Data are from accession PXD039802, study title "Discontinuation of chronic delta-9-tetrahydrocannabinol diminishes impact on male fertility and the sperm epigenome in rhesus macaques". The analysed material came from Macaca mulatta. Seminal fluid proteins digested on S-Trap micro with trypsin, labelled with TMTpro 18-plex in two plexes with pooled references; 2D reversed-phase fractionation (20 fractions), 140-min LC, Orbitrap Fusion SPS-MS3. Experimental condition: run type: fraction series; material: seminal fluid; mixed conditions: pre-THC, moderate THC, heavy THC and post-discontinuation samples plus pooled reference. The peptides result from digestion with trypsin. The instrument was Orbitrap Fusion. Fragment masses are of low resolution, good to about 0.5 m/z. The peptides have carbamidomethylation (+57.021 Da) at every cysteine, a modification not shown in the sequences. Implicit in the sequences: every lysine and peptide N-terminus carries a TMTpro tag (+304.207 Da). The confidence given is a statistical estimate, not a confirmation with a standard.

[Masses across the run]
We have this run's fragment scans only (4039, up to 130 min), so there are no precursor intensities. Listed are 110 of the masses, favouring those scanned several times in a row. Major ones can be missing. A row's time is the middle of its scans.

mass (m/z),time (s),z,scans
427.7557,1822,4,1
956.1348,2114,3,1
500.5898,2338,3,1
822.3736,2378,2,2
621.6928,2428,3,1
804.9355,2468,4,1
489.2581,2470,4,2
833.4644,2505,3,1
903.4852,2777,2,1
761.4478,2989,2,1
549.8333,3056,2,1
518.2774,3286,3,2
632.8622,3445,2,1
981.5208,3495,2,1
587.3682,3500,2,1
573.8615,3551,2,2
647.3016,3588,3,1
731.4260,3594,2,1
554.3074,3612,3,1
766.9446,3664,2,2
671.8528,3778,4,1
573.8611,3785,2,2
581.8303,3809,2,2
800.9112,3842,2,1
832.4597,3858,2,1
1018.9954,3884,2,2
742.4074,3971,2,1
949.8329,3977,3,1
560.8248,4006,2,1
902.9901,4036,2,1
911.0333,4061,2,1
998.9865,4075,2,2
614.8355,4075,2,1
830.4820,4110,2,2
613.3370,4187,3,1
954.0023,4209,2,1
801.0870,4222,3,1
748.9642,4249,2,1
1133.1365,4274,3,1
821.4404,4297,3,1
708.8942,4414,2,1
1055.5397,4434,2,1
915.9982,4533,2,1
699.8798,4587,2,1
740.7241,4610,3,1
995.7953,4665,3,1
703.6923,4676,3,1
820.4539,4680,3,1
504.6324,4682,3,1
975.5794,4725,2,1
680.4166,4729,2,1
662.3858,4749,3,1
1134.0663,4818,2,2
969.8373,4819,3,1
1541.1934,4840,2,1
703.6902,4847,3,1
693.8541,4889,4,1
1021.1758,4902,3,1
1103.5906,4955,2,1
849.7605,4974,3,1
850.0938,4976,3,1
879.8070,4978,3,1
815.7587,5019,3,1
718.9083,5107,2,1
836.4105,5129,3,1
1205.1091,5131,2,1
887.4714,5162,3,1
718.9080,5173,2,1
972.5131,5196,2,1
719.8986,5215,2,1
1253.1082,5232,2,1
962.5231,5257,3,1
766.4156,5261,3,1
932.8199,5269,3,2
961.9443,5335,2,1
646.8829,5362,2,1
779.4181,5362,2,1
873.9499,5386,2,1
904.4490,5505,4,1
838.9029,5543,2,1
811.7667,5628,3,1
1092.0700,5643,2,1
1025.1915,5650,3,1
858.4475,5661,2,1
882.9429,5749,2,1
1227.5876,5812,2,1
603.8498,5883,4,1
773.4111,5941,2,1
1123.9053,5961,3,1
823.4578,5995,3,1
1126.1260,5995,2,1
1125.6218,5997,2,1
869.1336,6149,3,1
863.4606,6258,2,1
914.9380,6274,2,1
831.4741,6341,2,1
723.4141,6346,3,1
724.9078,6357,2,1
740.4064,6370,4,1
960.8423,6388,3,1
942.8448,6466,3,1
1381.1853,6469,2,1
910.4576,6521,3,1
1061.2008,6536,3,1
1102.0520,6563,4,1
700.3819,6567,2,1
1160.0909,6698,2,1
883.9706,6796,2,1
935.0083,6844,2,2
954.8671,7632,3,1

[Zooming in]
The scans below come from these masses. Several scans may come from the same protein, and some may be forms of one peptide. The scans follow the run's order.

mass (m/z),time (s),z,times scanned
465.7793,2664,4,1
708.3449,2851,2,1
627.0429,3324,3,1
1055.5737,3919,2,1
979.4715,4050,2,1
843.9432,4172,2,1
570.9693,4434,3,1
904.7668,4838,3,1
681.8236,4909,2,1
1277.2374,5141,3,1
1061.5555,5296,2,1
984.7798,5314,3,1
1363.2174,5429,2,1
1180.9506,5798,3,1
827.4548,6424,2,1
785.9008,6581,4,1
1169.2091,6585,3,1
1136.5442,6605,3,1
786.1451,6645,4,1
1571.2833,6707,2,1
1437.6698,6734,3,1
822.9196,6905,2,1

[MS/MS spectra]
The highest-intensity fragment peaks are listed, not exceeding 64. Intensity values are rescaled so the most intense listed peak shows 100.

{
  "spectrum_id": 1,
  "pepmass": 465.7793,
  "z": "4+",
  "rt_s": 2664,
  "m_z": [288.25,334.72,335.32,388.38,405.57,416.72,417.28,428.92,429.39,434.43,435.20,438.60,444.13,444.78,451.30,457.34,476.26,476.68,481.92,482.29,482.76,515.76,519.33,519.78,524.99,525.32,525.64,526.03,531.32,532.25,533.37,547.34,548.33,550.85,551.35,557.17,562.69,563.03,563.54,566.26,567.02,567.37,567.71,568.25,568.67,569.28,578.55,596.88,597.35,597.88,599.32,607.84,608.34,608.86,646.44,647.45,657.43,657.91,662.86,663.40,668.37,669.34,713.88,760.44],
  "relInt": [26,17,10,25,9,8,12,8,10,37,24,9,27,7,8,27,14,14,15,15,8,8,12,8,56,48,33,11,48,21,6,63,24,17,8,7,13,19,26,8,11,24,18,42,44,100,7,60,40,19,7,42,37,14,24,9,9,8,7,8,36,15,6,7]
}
Best candidate: EIVNKHNELR, 99%
Peak assignments:
288.25	y2
334.72	y5²⁺
417.28	y3
434.43	b1
519.33	a2
525.32	b8³⁺
531.32	y4
532.25	y4 isotope
547.34	b2
548.33	b2 isotope
550.85	y6²⁺
596.88	b5²⁺
607.84	y7²⁺
646.44	b3
647.45	b3 isotope
657.43	y8²⁺
668.37	y5
669.34	y5 isotope
760.44	b4

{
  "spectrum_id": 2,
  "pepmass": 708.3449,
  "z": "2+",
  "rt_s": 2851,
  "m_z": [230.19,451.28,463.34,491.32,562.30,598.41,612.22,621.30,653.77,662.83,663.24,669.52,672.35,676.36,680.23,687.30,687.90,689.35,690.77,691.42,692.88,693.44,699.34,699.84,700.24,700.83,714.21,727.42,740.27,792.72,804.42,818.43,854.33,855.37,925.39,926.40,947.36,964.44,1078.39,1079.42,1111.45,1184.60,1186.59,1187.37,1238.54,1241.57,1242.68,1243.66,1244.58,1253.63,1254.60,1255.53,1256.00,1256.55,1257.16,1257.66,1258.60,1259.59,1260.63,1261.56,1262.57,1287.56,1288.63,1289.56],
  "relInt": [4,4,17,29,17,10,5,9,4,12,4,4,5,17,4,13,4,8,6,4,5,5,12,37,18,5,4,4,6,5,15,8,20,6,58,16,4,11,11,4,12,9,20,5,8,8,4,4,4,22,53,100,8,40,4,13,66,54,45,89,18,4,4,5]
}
Best candidate: WANQCNYR, 99%
Peak assignments:
463.34	a1
491.32	b1
562.30	b2
612.22	y4
676.36	b3
699.34	p-H2O²⁺
740.27	y5
804.42	b4
854.33	y6
855.37	y6 isotope
925.39	y7
926.40	y7 isotope
947.36	b5-NH3
964.44	b5
1078.39	b6
1079.42	b6 isotope
1241.57	b7
1242.68	b7 isotope

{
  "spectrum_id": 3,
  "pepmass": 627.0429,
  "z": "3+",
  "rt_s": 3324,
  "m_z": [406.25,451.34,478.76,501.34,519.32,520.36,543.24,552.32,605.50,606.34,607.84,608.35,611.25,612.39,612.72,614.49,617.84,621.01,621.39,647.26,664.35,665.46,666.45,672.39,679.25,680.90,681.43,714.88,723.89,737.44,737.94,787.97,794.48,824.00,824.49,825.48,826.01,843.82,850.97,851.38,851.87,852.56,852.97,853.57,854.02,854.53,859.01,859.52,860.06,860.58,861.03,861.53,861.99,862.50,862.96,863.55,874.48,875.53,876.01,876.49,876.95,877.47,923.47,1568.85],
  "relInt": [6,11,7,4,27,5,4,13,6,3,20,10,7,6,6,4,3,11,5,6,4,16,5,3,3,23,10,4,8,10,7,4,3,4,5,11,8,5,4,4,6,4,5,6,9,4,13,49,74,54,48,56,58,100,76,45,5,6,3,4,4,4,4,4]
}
Best candidate: TLPPSREELTK, 90%
Peak assignments:
406.25	b1
451.34	y1
478.76	b6²⁺
501.34	b2-H2O
519.32	b2
520.36	b2 isotope
543.24	b7²⁺
552.32	y2
607.84	b8²⁺
621.01	p-H2O³⁺
664.35	b9²⁺
665.46	y3
666.45	y3 isotope
680.90	y9²⁺
714.88	b10²⁺
737.44	y10²⁺
794.48	y4
923.47	y5

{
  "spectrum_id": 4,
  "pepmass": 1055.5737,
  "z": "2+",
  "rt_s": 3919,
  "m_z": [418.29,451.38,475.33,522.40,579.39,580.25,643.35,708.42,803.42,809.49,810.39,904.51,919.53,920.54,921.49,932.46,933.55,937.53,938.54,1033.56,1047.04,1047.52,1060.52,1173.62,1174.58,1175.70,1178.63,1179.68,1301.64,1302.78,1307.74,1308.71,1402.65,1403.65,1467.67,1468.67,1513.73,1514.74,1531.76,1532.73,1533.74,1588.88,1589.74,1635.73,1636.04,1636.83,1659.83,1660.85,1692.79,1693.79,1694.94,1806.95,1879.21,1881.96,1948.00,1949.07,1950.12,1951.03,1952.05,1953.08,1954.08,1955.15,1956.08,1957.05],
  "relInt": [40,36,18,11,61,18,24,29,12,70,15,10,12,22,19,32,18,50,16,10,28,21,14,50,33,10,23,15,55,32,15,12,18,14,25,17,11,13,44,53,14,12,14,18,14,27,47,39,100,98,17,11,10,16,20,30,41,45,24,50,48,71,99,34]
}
Best candidate: LGPACEQIQTEGAK, 99%
Peak assignments:
418.29	b1
451.38	y1
475.33	b2
522.40	y2
579.39	y3
580.25	y3 isotope
643.35	b4
708.42	y4
803.42	b5
809.49	y5
810.39	y5 isotope
904.51	a6
919.53	y6-H2O
920.54	y6-NH3
932.46	b6
933.55	b6 isotope
937.53	y6
938.54	y6 isotope
1033.56	y7-NH3
1047.52	p-NH3²⁺
1060.52	b7
1173.62	b8
1174.58	b8 isotope
1178.63	y8
1179.68	y8 isotope
1301.64	b9
1302.78	b9 isotope
1307.74	y9
1308.71	y9 isotope
1402.65	b10
1403.65	b10 isotope
1467.67	y10
1468.67	y10 isotope
1513.73	b11-H2O
1514.74	b11-NH3
1531.76	b11
1588.88	b12
1589.74	b12 isotope
1635.73	y12
1659.83	b13
1660.85	b13 isotope
1692.79	y13
1693.79	y13 isotope

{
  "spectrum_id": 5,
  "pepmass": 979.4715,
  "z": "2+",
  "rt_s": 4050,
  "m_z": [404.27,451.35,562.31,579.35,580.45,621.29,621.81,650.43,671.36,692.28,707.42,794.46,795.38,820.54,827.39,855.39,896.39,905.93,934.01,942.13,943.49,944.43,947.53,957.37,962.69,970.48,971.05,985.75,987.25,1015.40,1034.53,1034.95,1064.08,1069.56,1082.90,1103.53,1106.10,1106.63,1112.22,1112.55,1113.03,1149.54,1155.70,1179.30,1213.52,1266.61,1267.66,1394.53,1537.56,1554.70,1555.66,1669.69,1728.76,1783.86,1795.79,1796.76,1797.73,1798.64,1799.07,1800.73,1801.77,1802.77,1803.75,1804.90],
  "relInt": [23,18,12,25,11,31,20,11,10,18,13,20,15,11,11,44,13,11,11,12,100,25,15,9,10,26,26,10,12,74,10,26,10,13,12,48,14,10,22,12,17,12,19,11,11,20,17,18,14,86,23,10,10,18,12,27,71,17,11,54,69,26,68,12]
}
Best candidate: VCQYCPTGNWVNR, 99%
Peak assignments:
404.27	b1
671.36	y5-NH3
692.28	b3
827.39	a4
855.39	b4
943.49	y8
944.43	y8 isotope
970.48	p-H2O²⁺
1015.40	b5
1103.53	y9
1112.55	b6
1213.52	b7
1266.61	y10
1267.66	y10 isotope
1394.53	y11
1554.70	y12
1555.66	y12 isotope
1669.69	b11
1783.86	b12

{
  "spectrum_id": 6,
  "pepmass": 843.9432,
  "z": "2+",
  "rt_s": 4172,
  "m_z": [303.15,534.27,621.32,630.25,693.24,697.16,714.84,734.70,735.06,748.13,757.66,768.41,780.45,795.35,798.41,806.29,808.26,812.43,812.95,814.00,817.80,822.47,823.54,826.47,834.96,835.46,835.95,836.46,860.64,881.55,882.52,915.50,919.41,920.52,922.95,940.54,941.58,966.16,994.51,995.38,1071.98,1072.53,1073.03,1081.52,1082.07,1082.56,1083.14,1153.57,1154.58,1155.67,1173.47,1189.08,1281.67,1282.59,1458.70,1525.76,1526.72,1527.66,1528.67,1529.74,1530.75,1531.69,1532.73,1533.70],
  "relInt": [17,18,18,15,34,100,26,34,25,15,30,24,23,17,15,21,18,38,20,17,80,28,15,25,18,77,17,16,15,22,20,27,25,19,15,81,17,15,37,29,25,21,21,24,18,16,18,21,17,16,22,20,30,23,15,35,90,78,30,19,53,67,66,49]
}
Best candidate: TQSFLICTEGAR, 90%
Peak assignments:
303.15	y3
534.27	b2
621.32	b3
693.24	y6
768.41	b4
806.29	y7
834.96	p-H2O²⁺
881.55	b5
919.41	y8
994.51	b6
995.38	b6 isotope
1153.57	y10
1281.67	y11
1282.59	y11 isotope

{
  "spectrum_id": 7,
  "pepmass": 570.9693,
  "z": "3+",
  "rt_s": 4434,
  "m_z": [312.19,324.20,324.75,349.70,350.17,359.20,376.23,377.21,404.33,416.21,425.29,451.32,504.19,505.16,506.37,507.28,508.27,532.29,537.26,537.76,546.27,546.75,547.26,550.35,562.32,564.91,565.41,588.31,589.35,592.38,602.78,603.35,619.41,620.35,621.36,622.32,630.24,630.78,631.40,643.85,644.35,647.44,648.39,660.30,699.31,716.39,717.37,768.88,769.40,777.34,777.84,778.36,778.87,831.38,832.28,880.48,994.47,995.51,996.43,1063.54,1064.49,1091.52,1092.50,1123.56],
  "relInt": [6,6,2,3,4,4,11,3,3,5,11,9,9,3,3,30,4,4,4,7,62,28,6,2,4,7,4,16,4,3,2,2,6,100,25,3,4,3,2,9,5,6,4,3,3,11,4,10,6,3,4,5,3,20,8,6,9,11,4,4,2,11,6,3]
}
Best candidate: AMLPYDQYLHR, 99%
Peak assignments:
312.19	y2
376.23	b1
377.21	b1 isotope
416.21	y6²⁺
425.29	y3
507.28	b2
508.27	b2 isotope
546.27	y8²⁺
562.32	b7²⁺
588.31	y4
589.35	y4 isotope
592.38	a3
602.78	y9²⁺
620.35	b3
621.36	b3 isotope
643.85	b8²⁺
716.39	y5
768.88	b10²⁺
831.38	y6
832.28	y6 isotope
880.48	b5
994.47	y7
995.51	b6
996.43	b6 isotope
1091.52	y8
1092.50	y8 isotope
1123.56	b7

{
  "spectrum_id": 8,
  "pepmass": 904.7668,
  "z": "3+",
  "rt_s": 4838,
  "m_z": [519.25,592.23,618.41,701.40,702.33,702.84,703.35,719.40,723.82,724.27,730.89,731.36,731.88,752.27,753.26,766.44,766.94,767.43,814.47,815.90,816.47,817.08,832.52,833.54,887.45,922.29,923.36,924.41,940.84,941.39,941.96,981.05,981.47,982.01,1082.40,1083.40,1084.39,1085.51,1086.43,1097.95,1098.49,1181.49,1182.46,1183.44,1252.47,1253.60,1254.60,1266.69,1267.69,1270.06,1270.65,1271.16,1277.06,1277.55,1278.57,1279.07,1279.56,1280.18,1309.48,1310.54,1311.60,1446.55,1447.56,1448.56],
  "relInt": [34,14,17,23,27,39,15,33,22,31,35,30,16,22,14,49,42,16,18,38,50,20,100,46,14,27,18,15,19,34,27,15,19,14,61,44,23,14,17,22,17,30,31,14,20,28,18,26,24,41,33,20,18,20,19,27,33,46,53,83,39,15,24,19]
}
Best candidate: VDVTLPSSYHGAVCGLCGNMDR, 99%
Peak assignments:
519.25	b2
592.23	y5
618.41	b3
701.40	b4-H2O
702.84	b10²⁺
719.40	b4
724.27	y13²⁺
730.89	b11²⁺
752.27	y6
766.44	b12²⁺
814.47	b5-H2O
815.90	b13²⁺
832.52	b5
833.54	b5 isotope
922.29	y8
923.36	y8 isotope
941.39	y17²⁺
981.47	b16²⁺
1082.40	y9
1083.40	y9 isotope
1097.95	y20²⁺
1181.49	y10
1252.47	y11
1266.69	b9
1267.69	b9 isotope
1270.06	b21²⁺
1309.48	y12
1446.55	y13

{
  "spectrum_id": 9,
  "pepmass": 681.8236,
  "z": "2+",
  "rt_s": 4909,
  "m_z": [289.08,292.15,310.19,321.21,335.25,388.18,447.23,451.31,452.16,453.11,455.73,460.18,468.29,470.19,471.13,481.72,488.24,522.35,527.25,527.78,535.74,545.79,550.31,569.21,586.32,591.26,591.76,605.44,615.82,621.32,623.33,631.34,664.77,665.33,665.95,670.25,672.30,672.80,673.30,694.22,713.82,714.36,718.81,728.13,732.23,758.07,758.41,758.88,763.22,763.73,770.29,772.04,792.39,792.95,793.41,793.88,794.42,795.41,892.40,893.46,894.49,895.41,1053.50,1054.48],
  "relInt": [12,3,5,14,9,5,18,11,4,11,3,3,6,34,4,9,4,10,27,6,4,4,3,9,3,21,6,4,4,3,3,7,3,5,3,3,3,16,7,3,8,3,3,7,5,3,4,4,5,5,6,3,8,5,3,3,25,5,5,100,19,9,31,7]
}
Best candidate: YYYVCQY, 99%
Peak assignments:
292.15	y2-H2O
310.19	y2
453.11	y3-NH3
468.29	b1
470.19	y3
471.13	y3 isotope
569.21	y4
631.34	b2
672.80	p-H2O²⁺
732.23	y5
794.42	b3
795.41	b3 isotope
893.46	b4
894.49	b4 isotope
1053.50	b5
1054.48	b5 isotope

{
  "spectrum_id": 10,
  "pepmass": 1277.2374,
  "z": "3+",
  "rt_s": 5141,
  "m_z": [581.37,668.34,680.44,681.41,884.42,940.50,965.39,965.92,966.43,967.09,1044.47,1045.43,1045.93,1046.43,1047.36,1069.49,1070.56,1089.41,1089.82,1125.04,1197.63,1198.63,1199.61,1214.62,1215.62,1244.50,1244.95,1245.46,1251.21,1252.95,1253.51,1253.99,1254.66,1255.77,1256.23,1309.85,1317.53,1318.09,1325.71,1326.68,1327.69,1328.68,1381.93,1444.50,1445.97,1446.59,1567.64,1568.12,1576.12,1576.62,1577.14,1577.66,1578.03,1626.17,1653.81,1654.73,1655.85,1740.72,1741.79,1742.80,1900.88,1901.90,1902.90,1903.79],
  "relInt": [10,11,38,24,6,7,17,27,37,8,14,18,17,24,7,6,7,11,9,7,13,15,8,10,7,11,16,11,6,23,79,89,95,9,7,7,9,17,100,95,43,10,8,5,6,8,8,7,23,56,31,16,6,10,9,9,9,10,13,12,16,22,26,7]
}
Best candidate: LYVPYEQGAPCASCPNNCDDGLCTN[Deamidated]GCK, 98%
Peak assignments:
581.37	b2
668.34	y3
680.44	b3
884.42	y5
940.50	b5
965.39	y14²⁺
1044.47	y6
1045.43	y15²⁺
1069.49	b6
1089.41	y16²⁺
1197.63	b7
1214.62	y8
1215.62	y8 isotope
1251.21	b19²⁺
1252.95	y19²⁺
1254.66	b8
1255.77	b8 isotope
1317.53	y21²⁺
1325.71	b9
1326.68	b9 isotope
1444.50	y10
1445.97	y23²⁺
1576.12	y25²⁺
1653.81	b12
1654.73	b12 isotope
1740.72	b13
1900.88	b14
1901.90	b14 isotope

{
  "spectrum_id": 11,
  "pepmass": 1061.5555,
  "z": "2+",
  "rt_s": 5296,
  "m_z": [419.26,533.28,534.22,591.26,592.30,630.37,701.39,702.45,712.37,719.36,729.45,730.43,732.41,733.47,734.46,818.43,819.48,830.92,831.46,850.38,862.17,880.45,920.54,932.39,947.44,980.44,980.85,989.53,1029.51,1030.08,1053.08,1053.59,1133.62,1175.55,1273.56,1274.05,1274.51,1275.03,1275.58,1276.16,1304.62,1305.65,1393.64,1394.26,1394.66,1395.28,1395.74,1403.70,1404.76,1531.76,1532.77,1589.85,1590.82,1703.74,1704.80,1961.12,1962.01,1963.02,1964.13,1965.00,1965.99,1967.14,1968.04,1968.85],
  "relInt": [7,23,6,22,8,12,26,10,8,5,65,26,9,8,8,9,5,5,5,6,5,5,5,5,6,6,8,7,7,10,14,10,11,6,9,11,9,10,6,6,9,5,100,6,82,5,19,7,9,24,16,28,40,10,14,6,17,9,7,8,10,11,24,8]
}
Best candidate: NNPVPYWEVQPATFR, 99%
Peak assignments:
419.26	b1
533.28	b2
534.22	b2 isotope
591.26	y5
592.30	y5 isotope
630.37	b3
701.39	a4 or y6-H2O
712.37	b4-NH3
719.36	y6
729.45	b4
730.43	b4 isotope
818.43	y7
819.48	y7 isotope
947.44	y8
989.53	b6
1133.62	y9
1175.55	b7
1304.62	b8
1305.65	b8 isotope
1393.64	y11
1403.70	b9
1531.76	b10
1532.77	b10 isotope
1589.85	y13
1703.74	y14

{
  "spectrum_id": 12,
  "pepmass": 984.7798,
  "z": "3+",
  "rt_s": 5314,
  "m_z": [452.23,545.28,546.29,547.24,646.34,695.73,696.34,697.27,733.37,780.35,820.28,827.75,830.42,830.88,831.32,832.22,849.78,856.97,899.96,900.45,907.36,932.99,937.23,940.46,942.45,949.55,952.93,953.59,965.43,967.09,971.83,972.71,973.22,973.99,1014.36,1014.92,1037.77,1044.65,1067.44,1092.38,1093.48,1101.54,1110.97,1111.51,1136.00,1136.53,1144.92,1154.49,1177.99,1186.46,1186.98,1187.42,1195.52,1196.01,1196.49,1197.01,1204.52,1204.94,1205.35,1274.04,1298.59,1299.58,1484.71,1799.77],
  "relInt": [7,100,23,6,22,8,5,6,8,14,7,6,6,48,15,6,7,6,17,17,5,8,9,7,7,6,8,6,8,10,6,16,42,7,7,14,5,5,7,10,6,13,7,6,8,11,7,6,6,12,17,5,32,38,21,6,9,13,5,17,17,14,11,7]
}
Best candidate: FGGTICSGDVWDQASCSSSTPCIR, 99%
Peak assignments:
452.23	b1
545.28	y4
546.29	y4 isotope
646.34	y5
733.37	y6
780.35	b5
820.28	y7
827.75	y14²⁺
899.96	b14²⁺
907.36	y8
940.46	b6
1014.36	b16-H2O²⁺
1067.44	y9
1101.54	b18-H2O²⁺
1136.53	y10-H2O
1144.92	b19-H2O²⁺
1154.49	y10
1196.01	b20-H2O²⁺
1204.94	b20²⁺
1298.59	b10
1299.58	b10 isotope
1484.71	b11

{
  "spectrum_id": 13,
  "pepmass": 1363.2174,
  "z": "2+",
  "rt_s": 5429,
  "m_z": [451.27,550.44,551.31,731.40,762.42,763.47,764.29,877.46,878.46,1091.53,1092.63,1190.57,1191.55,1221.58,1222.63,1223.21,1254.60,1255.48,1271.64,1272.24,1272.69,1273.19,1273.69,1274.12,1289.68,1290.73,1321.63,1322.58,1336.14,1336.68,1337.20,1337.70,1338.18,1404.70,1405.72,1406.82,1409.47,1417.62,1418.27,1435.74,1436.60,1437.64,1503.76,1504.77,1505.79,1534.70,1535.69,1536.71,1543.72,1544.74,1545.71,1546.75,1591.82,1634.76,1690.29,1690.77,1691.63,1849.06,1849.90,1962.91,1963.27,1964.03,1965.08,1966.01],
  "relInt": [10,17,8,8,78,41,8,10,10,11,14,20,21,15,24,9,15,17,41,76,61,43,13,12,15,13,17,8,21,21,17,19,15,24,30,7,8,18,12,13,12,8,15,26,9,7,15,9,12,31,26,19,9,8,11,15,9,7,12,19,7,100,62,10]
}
Best candidate: TPEVTCVVVDVSQ[Deamidated]EDPDVK, 50%; else TPEVTCVVVDVSQEDPDVK isolated at M+1, 10%
Peak assignments (best match):
451.27	y1
550.44	y2
551.31	y2 isotope
731.40	b4
762.42	y4
763.47	y4 isotope
877.46	y5
1091.53	b7
1190.57	b8
1222.63	y8
1271.64	b9-H2O
1289.68	b9
1290.73	b9 isotope
1321.63	y9
1322.58	y9 isotope
1404.70	b10
1503.76	b11
1535.69	y11
1536.71	y11 isotope
1634.76	y12
1849.06	b14
1964.03	b15
1965.08	b15 isotope

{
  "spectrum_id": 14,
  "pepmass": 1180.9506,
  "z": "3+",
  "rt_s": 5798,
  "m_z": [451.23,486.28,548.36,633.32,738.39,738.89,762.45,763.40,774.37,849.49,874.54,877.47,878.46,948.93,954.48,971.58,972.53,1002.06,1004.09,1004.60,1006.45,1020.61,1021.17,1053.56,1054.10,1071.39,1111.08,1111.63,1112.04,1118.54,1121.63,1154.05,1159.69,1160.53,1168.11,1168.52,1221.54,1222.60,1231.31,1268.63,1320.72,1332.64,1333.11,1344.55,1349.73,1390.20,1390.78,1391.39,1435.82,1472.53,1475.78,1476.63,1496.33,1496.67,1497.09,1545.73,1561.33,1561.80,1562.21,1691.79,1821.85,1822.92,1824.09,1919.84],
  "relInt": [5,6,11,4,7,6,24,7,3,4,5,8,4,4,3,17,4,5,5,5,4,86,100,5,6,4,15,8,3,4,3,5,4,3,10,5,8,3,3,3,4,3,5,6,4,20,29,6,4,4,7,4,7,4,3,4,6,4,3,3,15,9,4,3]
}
Best candidate: DTLMISRTPEVTCVVVDVSQEDPDVK, 99%
Peak assignments:
451.23	y1
762.45	y4
763.40	y4 isotope
774.37	b11²⁺
877.47	y5
954.48	b14²⁺
1004.09	b15²⁺
1006.45	y6
1053.56	b16²⁺
1111.08	b17²⁺
1121.63	b7
1221.54	y8
1320.72	y9
1390.20	b22²⁺
1435.82	y10
1496.33	b24²⁺
1545.73	b25²⁺
1561.33	y25²⁺

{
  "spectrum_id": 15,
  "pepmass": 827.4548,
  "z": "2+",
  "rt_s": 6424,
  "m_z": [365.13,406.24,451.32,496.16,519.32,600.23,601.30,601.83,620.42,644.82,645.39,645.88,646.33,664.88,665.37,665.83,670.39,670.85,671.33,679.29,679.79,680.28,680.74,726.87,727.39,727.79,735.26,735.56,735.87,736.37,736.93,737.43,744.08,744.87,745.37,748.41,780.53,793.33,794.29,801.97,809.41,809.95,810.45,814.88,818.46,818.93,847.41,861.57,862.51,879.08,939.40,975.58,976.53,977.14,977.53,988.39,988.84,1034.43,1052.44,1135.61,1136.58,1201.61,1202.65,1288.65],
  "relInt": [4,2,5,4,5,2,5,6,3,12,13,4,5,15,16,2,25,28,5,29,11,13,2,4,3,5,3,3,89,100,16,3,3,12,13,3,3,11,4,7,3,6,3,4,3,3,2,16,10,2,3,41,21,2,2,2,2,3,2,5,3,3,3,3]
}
Best candidate: TLTQLNPESSLF, 90%
Peak assignments:
406.24	b1
519.32	b2
620.42	b3
679.29	y6
748.41	b4
793.33	y7
794.29	y7 isotope
818.46	p-H2O²⁺
861.57	b5
862.51	b5 isotope
975.58	b6
976.53	b6 isotope
1034.43	y9
1135.61	y10
1136.58	y10 isotope
1201.61	b8
1288.65	b9

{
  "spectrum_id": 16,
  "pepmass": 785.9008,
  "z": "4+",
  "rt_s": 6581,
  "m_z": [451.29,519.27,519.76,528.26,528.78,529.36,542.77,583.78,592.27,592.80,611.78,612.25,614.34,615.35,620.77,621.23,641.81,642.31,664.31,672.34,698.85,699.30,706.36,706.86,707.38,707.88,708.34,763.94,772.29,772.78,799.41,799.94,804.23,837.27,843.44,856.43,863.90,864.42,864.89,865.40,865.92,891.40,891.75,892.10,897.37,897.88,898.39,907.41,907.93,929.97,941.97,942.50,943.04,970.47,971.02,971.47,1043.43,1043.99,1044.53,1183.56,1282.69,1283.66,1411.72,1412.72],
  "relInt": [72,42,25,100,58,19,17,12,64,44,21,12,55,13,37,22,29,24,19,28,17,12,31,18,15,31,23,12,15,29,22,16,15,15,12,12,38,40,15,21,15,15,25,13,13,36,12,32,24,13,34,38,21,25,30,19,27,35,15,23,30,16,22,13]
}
Best candidate: GFYPSDIVVEWESSGQPENTYK, 99%
Peak assignments:
451.29	y1
528.26	y6²⁺
592.27	y7²⁺ or b8²⁺
614.34	y2
615.35	y2 isotope
620.77	y8²⁺
664.31	y9²⁺
672.34	b3
707.88	y10²⁺
772.29	y11²⁺
799.41	b11²⁺
856.43	b5
864.42	b12²⁺
907.41	b13²⁺
929.97	y13²⁺
941.97	b14-H2O²⁺
970.47	b15-H2O²⁺ or y14-H2O²⁺
1043.99	b16²⁺
1183.56	y7
1282.69	b9
1283.66	b9 isotope
1411.72	b10
1412.72	b10 isotope

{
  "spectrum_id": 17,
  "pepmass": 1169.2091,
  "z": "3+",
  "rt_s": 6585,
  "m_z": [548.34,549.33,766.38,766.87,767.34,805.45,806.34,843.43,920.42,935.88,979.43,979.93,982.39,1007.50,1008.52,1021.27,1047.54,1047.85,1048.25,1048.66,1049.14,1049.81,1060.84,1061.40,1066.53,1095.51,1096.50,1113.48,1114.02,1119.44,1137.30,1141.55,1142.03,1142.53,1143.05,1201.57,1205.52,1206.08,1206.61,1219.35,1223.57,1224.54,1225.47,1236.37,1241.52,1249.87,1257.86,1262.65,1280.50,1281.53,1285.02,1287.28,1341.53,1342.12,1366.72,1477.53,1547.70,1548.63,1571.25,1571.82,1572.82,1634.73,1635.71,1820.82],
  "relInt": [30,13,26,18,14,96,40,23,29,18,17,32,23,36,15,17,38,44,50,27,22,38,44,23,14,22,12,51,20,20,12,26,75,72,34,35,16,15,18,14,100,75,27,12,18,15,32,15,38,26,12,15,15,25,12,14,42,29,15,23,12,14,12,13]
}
Best candidate: CSDGEELQGPGLSWGDFGDWSDPCPK isolated at M+1, 90%
Peak assignments:
548.34	y2
549.33	y2 isotope
805.45	y4
806.34	y4 isotope
920.42	y5
935.88	y13²⁺
979.93	y14²⁺
982.39	b6
1007.50	y6
1008.52	y6 isotope
1095.51	b7
1096.50	b7 isotope
1113.48	y17²⁺
1141.55	y18²⁺
1205.52	y19²⁺ or b8-H2O
1223.57	b8
1224.54	b8 isotope
1249.87	b20²⁺
1280.50	b9
1281.53	b9 isotope
1341.53	b22-H2O²⁺
1477.53	y24²⁺
1547.70	b12
1548.63	b12 isotope
1634.73	b13
1635.71	b13 isotope
1820.82	b14

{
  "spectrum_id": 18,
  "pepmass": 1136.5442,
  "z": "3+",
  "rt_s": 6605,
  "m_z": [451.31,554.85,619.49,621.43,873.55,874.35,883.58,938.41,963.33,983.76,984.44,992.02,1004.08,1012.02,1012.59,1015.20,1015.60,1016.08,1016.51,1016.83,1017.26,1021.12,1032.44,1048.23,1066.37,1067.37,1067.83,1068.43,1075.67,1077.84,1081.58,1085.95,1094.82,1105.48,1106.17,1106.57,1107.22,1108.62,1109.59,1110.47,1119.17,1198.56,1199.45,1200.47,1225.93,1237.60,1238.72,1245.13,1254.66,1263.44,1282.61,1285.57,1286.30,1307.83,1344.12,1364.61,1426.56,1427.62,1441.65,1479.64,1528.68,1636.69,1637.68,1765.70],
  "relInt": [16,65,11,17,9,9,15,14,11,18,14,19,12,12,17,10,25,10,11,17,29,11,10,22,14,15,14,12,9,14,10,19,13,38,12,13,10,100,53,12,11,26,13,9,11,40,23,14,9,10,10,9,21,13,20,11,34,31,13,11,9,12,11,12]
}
Best candidate: N[Deamidated]MNCIEMGGNPLENSGFEPGAFDGLK, 50%; else NMN[Deamidated]CIEMGGNPLENSGFEPGAFDGLK, 45%
Peak assignments (best match):
451.31	y1
554.85	y8²⁺
619.49	y9²⁺
621.43	y3
883.58	y5 or b13²⁺
938.41	b5
1012.59	b16²⁺
1067.37	b6
1085.95	b17²⁺
1105.48	y19²⁺
1108.62	y8
1109.59	y8 isotope
1198.56	b7
1199.45	b7 isotope
1237.60	y9
1238.72	y9 isotope
1426.56	b10
1427.62	b10 isotope
1441.65	y11
1479.64	b25²⁺
1528.68	y12
1636.69	b12
1637.68	b12 isotope
1765.70	b13

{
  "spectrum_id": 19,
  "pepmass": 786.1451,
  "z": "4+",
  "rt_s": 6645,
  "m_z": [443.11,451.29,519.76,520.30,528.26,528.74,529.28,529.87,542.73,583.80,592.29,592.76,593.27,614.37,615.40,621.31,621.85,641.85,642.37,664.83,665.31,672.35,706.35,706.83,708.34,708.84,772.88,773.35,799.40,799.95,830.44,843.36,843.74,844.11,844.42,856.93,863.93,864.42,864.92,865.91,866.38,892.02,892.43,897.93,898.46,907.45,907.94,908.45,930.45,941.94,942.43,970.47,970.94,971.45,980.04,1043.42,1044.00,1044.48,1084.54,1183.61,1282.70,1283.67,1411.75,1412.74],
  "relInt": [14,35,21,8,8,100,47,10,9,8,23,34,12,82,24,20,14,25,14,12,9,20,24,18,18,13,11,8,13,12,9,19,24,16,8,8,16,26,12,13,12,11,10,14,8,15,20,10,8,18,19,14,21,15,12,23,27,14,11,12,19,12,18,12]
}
Against scan 16, the neutral mass is about 0.98 Da heavier. Recurring here: scan 16's b11²⁺, b12²⁺, b16²⁺, y1, y2, y6²⁺, y10²⁺ and y13²⁺.
Best candidate: GFYPSDIVVEWESSGQPEN[Deamidated]TYK, 90%
Peak assignments:
451.29	y1
528.74	y6²⁺
592.76	y7²⁺
614.37	y2
615.40	y2 isotope
621.31	y8²⁺
664.83	y9²⁺
672.35	b3
708.34	y10²⁺
772.88	y11²⁺
799.40	b11²⁺
830.44	y4
864.42	b12²⁺
865.91	y12²⁺
898.46	b13-H2O²⁺
907.94	b13²⁺
930.45	y13²⁺
941.94	b14-H2O²⁺
970.47	b15-H2O²⁺
971.45	b6
1044.00	b16²⁺
1084.54	b7
1183.61	b8
1282.70	b9
1283.67	b9 isotope
1411.75	b10
1412.74	b10 isotope

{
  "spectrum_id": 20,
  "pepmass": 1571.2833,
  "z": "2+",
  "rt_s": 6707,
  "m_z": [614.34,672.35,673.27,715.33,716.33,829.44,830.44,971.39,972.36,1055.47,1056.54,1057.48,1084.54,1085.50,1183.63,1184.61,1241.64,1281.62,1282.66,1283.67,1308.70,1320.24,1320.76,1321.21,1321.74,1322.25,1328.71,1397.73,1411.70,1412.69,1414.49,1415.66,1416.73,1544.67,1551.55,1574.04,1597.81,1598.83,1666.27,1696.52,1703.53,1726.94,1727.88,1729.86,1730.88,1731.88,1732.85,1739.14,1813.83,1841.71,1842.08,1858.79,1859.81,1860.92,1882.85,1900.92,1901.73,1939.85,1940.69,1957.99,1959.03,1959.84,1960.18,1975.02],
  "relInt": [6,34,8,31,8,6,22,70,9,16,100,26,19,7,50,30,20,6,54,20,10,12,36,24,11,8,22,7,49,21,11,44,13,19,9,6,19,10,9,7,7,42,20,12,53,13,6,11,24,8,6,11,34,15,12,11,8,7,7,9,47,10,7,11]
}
Same neutral mass as scan 19, in a different charge state. The peaks in common include that scan's b3, b6, b7, b8, b9, b10, y2 and y4.
Best candidate: GFYPSDIVVEWESSGQPEN[Deamidated]TYK, 90%
Peak assignments:
614.34	y2
672.35	b3
673.27	b3 isotope
715.33	y3
716.33	y3 isotope
830.44	y4
971.39	b6
972.36	b6 isotope
1056.54	y6
1057.48	y6 isotope
1084.54	b7
1085.50	b7 isotope
1183.63	b8
1184.61	y7
1241.64	y8
1282.66	b9
1283.67	b9 isotope
1328.71	y9
1397.73	y10-H2O
1411.70	b10
1412.69	b10 isotope
1415.66	y10
1416.73	y10 isotope
1544.67	y11
1597.81	b11
1598.83	b11 isotope
1726.94	b12
1727.88	b12 isotope
1730.88	y12
1731.88	y12 isotope
1813.83	b13
1859.81	y13
1860.92	y13 isotope
1882.85	b14-H2O
1900.92	b14
1901.73	b14 isotope
1939.85	b15-H2O
1940.69	b15-H2O isotope
1957.99	b15
1959.03	y14
1959.84	y14 isotope

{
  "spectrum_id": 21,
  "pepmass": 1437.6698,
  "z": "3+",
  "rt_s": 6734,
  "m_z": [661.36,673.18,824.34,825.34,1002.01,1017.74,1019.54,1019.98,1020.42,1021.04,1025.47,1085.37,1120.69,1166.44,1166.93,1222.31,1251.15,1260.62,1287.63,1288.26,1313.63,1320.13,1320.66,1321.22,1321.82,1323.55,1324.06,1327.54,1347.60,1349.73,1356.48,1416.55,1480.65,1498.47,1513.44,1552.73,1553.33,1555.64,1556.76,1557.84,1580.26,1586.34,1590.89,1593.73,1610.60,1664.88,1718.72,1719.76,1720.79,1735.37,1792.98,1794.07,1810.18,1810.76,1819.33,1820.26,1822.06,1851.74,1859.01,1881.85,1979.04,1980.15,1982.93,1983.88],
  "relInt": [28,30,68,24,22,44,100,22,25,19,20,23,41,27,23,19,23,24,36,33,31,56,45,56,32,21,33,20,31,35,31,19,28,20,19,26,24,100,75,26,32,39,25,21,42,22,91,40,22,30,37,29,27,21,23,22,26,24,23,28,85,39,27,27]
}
Best candidate: AALGYNILTQEDAQSVYDATYYGGQCETVYNGEWR isolated at M+1, 85%
Peak assignments:
661.36	y5
824.34	y6
825.34	y6 isotope
1085.37	y18²⁺
1120.69	b8
1166.44	y19²⁺
1287.63	b21-H2O²⁺
1313.63	y10
1324.06	y22²⁺
1349.73	b10
1416.55	y24²⁺
1480.65	y12-H2O
1555.64	y13
1556.76	y13 isotope
1593.73	b12
1664.88	b13
1718.72	y14
1719.76	y14 isotope
1792.98	b14
1794.07	b14 isotope
1881.85	y15
1979.04	b16
1980.15	b16 isotope
1982.93	y16
1983.88	y16 isotope

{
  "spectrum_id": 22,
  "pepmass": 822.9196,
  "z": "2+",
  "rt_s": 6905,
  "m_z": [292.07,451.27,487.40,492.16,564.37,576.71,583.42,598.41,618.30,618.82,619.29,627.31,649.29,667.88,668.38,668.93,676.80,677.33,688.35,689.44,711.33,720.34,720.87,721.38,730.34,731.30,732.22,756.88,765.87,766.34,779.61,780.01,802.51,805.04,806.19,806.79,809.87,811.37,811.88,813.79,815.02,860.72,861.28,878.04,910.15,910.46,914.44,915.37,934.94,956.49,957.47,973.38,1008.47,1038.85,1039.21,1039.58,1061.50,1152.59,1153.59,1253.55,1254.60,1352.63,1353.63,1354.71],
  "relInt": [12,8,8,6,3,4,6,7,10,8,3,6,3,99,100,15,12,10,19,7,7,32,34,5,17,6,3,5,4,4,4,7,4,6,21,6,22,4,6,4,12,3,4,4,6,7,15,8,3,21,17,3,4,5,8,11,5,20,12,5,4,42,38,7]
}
Best candidate: no confident match

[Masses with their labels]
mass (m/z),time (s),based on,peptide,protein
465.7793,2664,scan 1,EIVNKHNELR,CRISP3
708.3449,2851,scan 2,WANQCNYR,CRISP3
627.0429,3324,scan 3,TLPPSREELTK,IGHG1
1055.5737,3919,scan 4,LGPACEQIQTEGAK,C8A
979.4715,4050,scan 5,VCQYCPTGNWVNR,CRISP3
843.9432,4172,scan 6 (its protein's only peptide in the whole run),TQSFLICTEGAR,Ovostatin homolog 2-like (F6TLI5) (rests on one peptide)
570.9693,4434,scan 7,AMLPYDQYLHR,GPI
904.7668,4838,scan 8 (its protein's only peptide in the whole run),VDVTLPSSYHGAVCGLCGNMDR,VWFD domain-containing protein (F7GIC0) (rests on one peptide)
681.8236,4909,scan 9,YYYVCQY,CRISP3
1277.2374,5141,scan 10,LYVPYEQGAPCASCPNNCDDGLCTN[Deamidated]GCK,CRISP3
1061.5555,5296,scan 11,NNPVPYWEVQPATFR,BGN
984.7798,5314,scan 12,FGGTICSGDVWDQASCSSSTPCIR,C8A
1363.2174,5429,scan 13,TPEVTCVVVDVSQ[Deamidated]EDPDVK (uncertain),"IGHG1, if the peptide is right"
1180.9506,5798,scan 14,DTLMISRTPEVTCVVVDVSQEDPDVK,IGHG1
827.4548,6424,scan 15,TLTQLNPESSLF,GPI
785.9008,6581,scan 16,GFYPSDIVVEWESSGQPENTYK,IGHG1
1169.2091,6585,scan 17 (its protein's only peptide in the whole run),CSDGEELQGPGLSWGDFGDWSDPCPK isolated at M+1,VMO1 (rests on one peptide)
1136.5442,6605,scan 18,N[Deamidated]MNCIEMGGNPLENSGFEPGAFDGLK (site uncertain),BGN
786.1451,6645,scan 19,GFYPSDIVVEWESSGQPEN[Deamidated]TYK,IGHG1
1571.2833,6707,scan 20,GFYPSDIVVEWESSGQPEN[Deamidated]TYK,IGHG1
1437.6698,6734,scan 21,AALGYNILTQEDAQSVYDATYYGGQCETVYNGEWR isolated at M+1,C8A
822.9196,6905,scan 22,unassigned,-

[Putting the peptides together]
- Scans 1, 2, 5, 9 and 10: 5 peptides of Cysteine rich secretory protein 3 (CRISP3, F7FY55). These scans cover residues 91-100, 126-133 and 215-258 of its 295 residues.
- Scans 3, 14, 16, 19 and 20: 3 peptides of IGHG1*03 (IGHG1, A0AA48P936). These scans cover residues 134-159, 235-245 and 256-277 of its 332 residues. Scan 13 may belong here too.
- Scans 4, 12 and 21: 3 peptides of Complement C8 alpha chain (C8A, F6U5Q9). These scans cover residues 69-92, 152-186 and 524-537 of its 584 residues.
- Scans 7 and 15: 2 peptides of Glucose-6-phosphate isomerase (GPI, A0A1D5Q5F5). These scans cover residues 237-248 and 379-389 of its 600 residues.
- Scans 11 and 18: 2 peptides of Biglycan (BGN, F7ESZ3). These scans cover residues 322-347 and 477-491 of its 506 residues.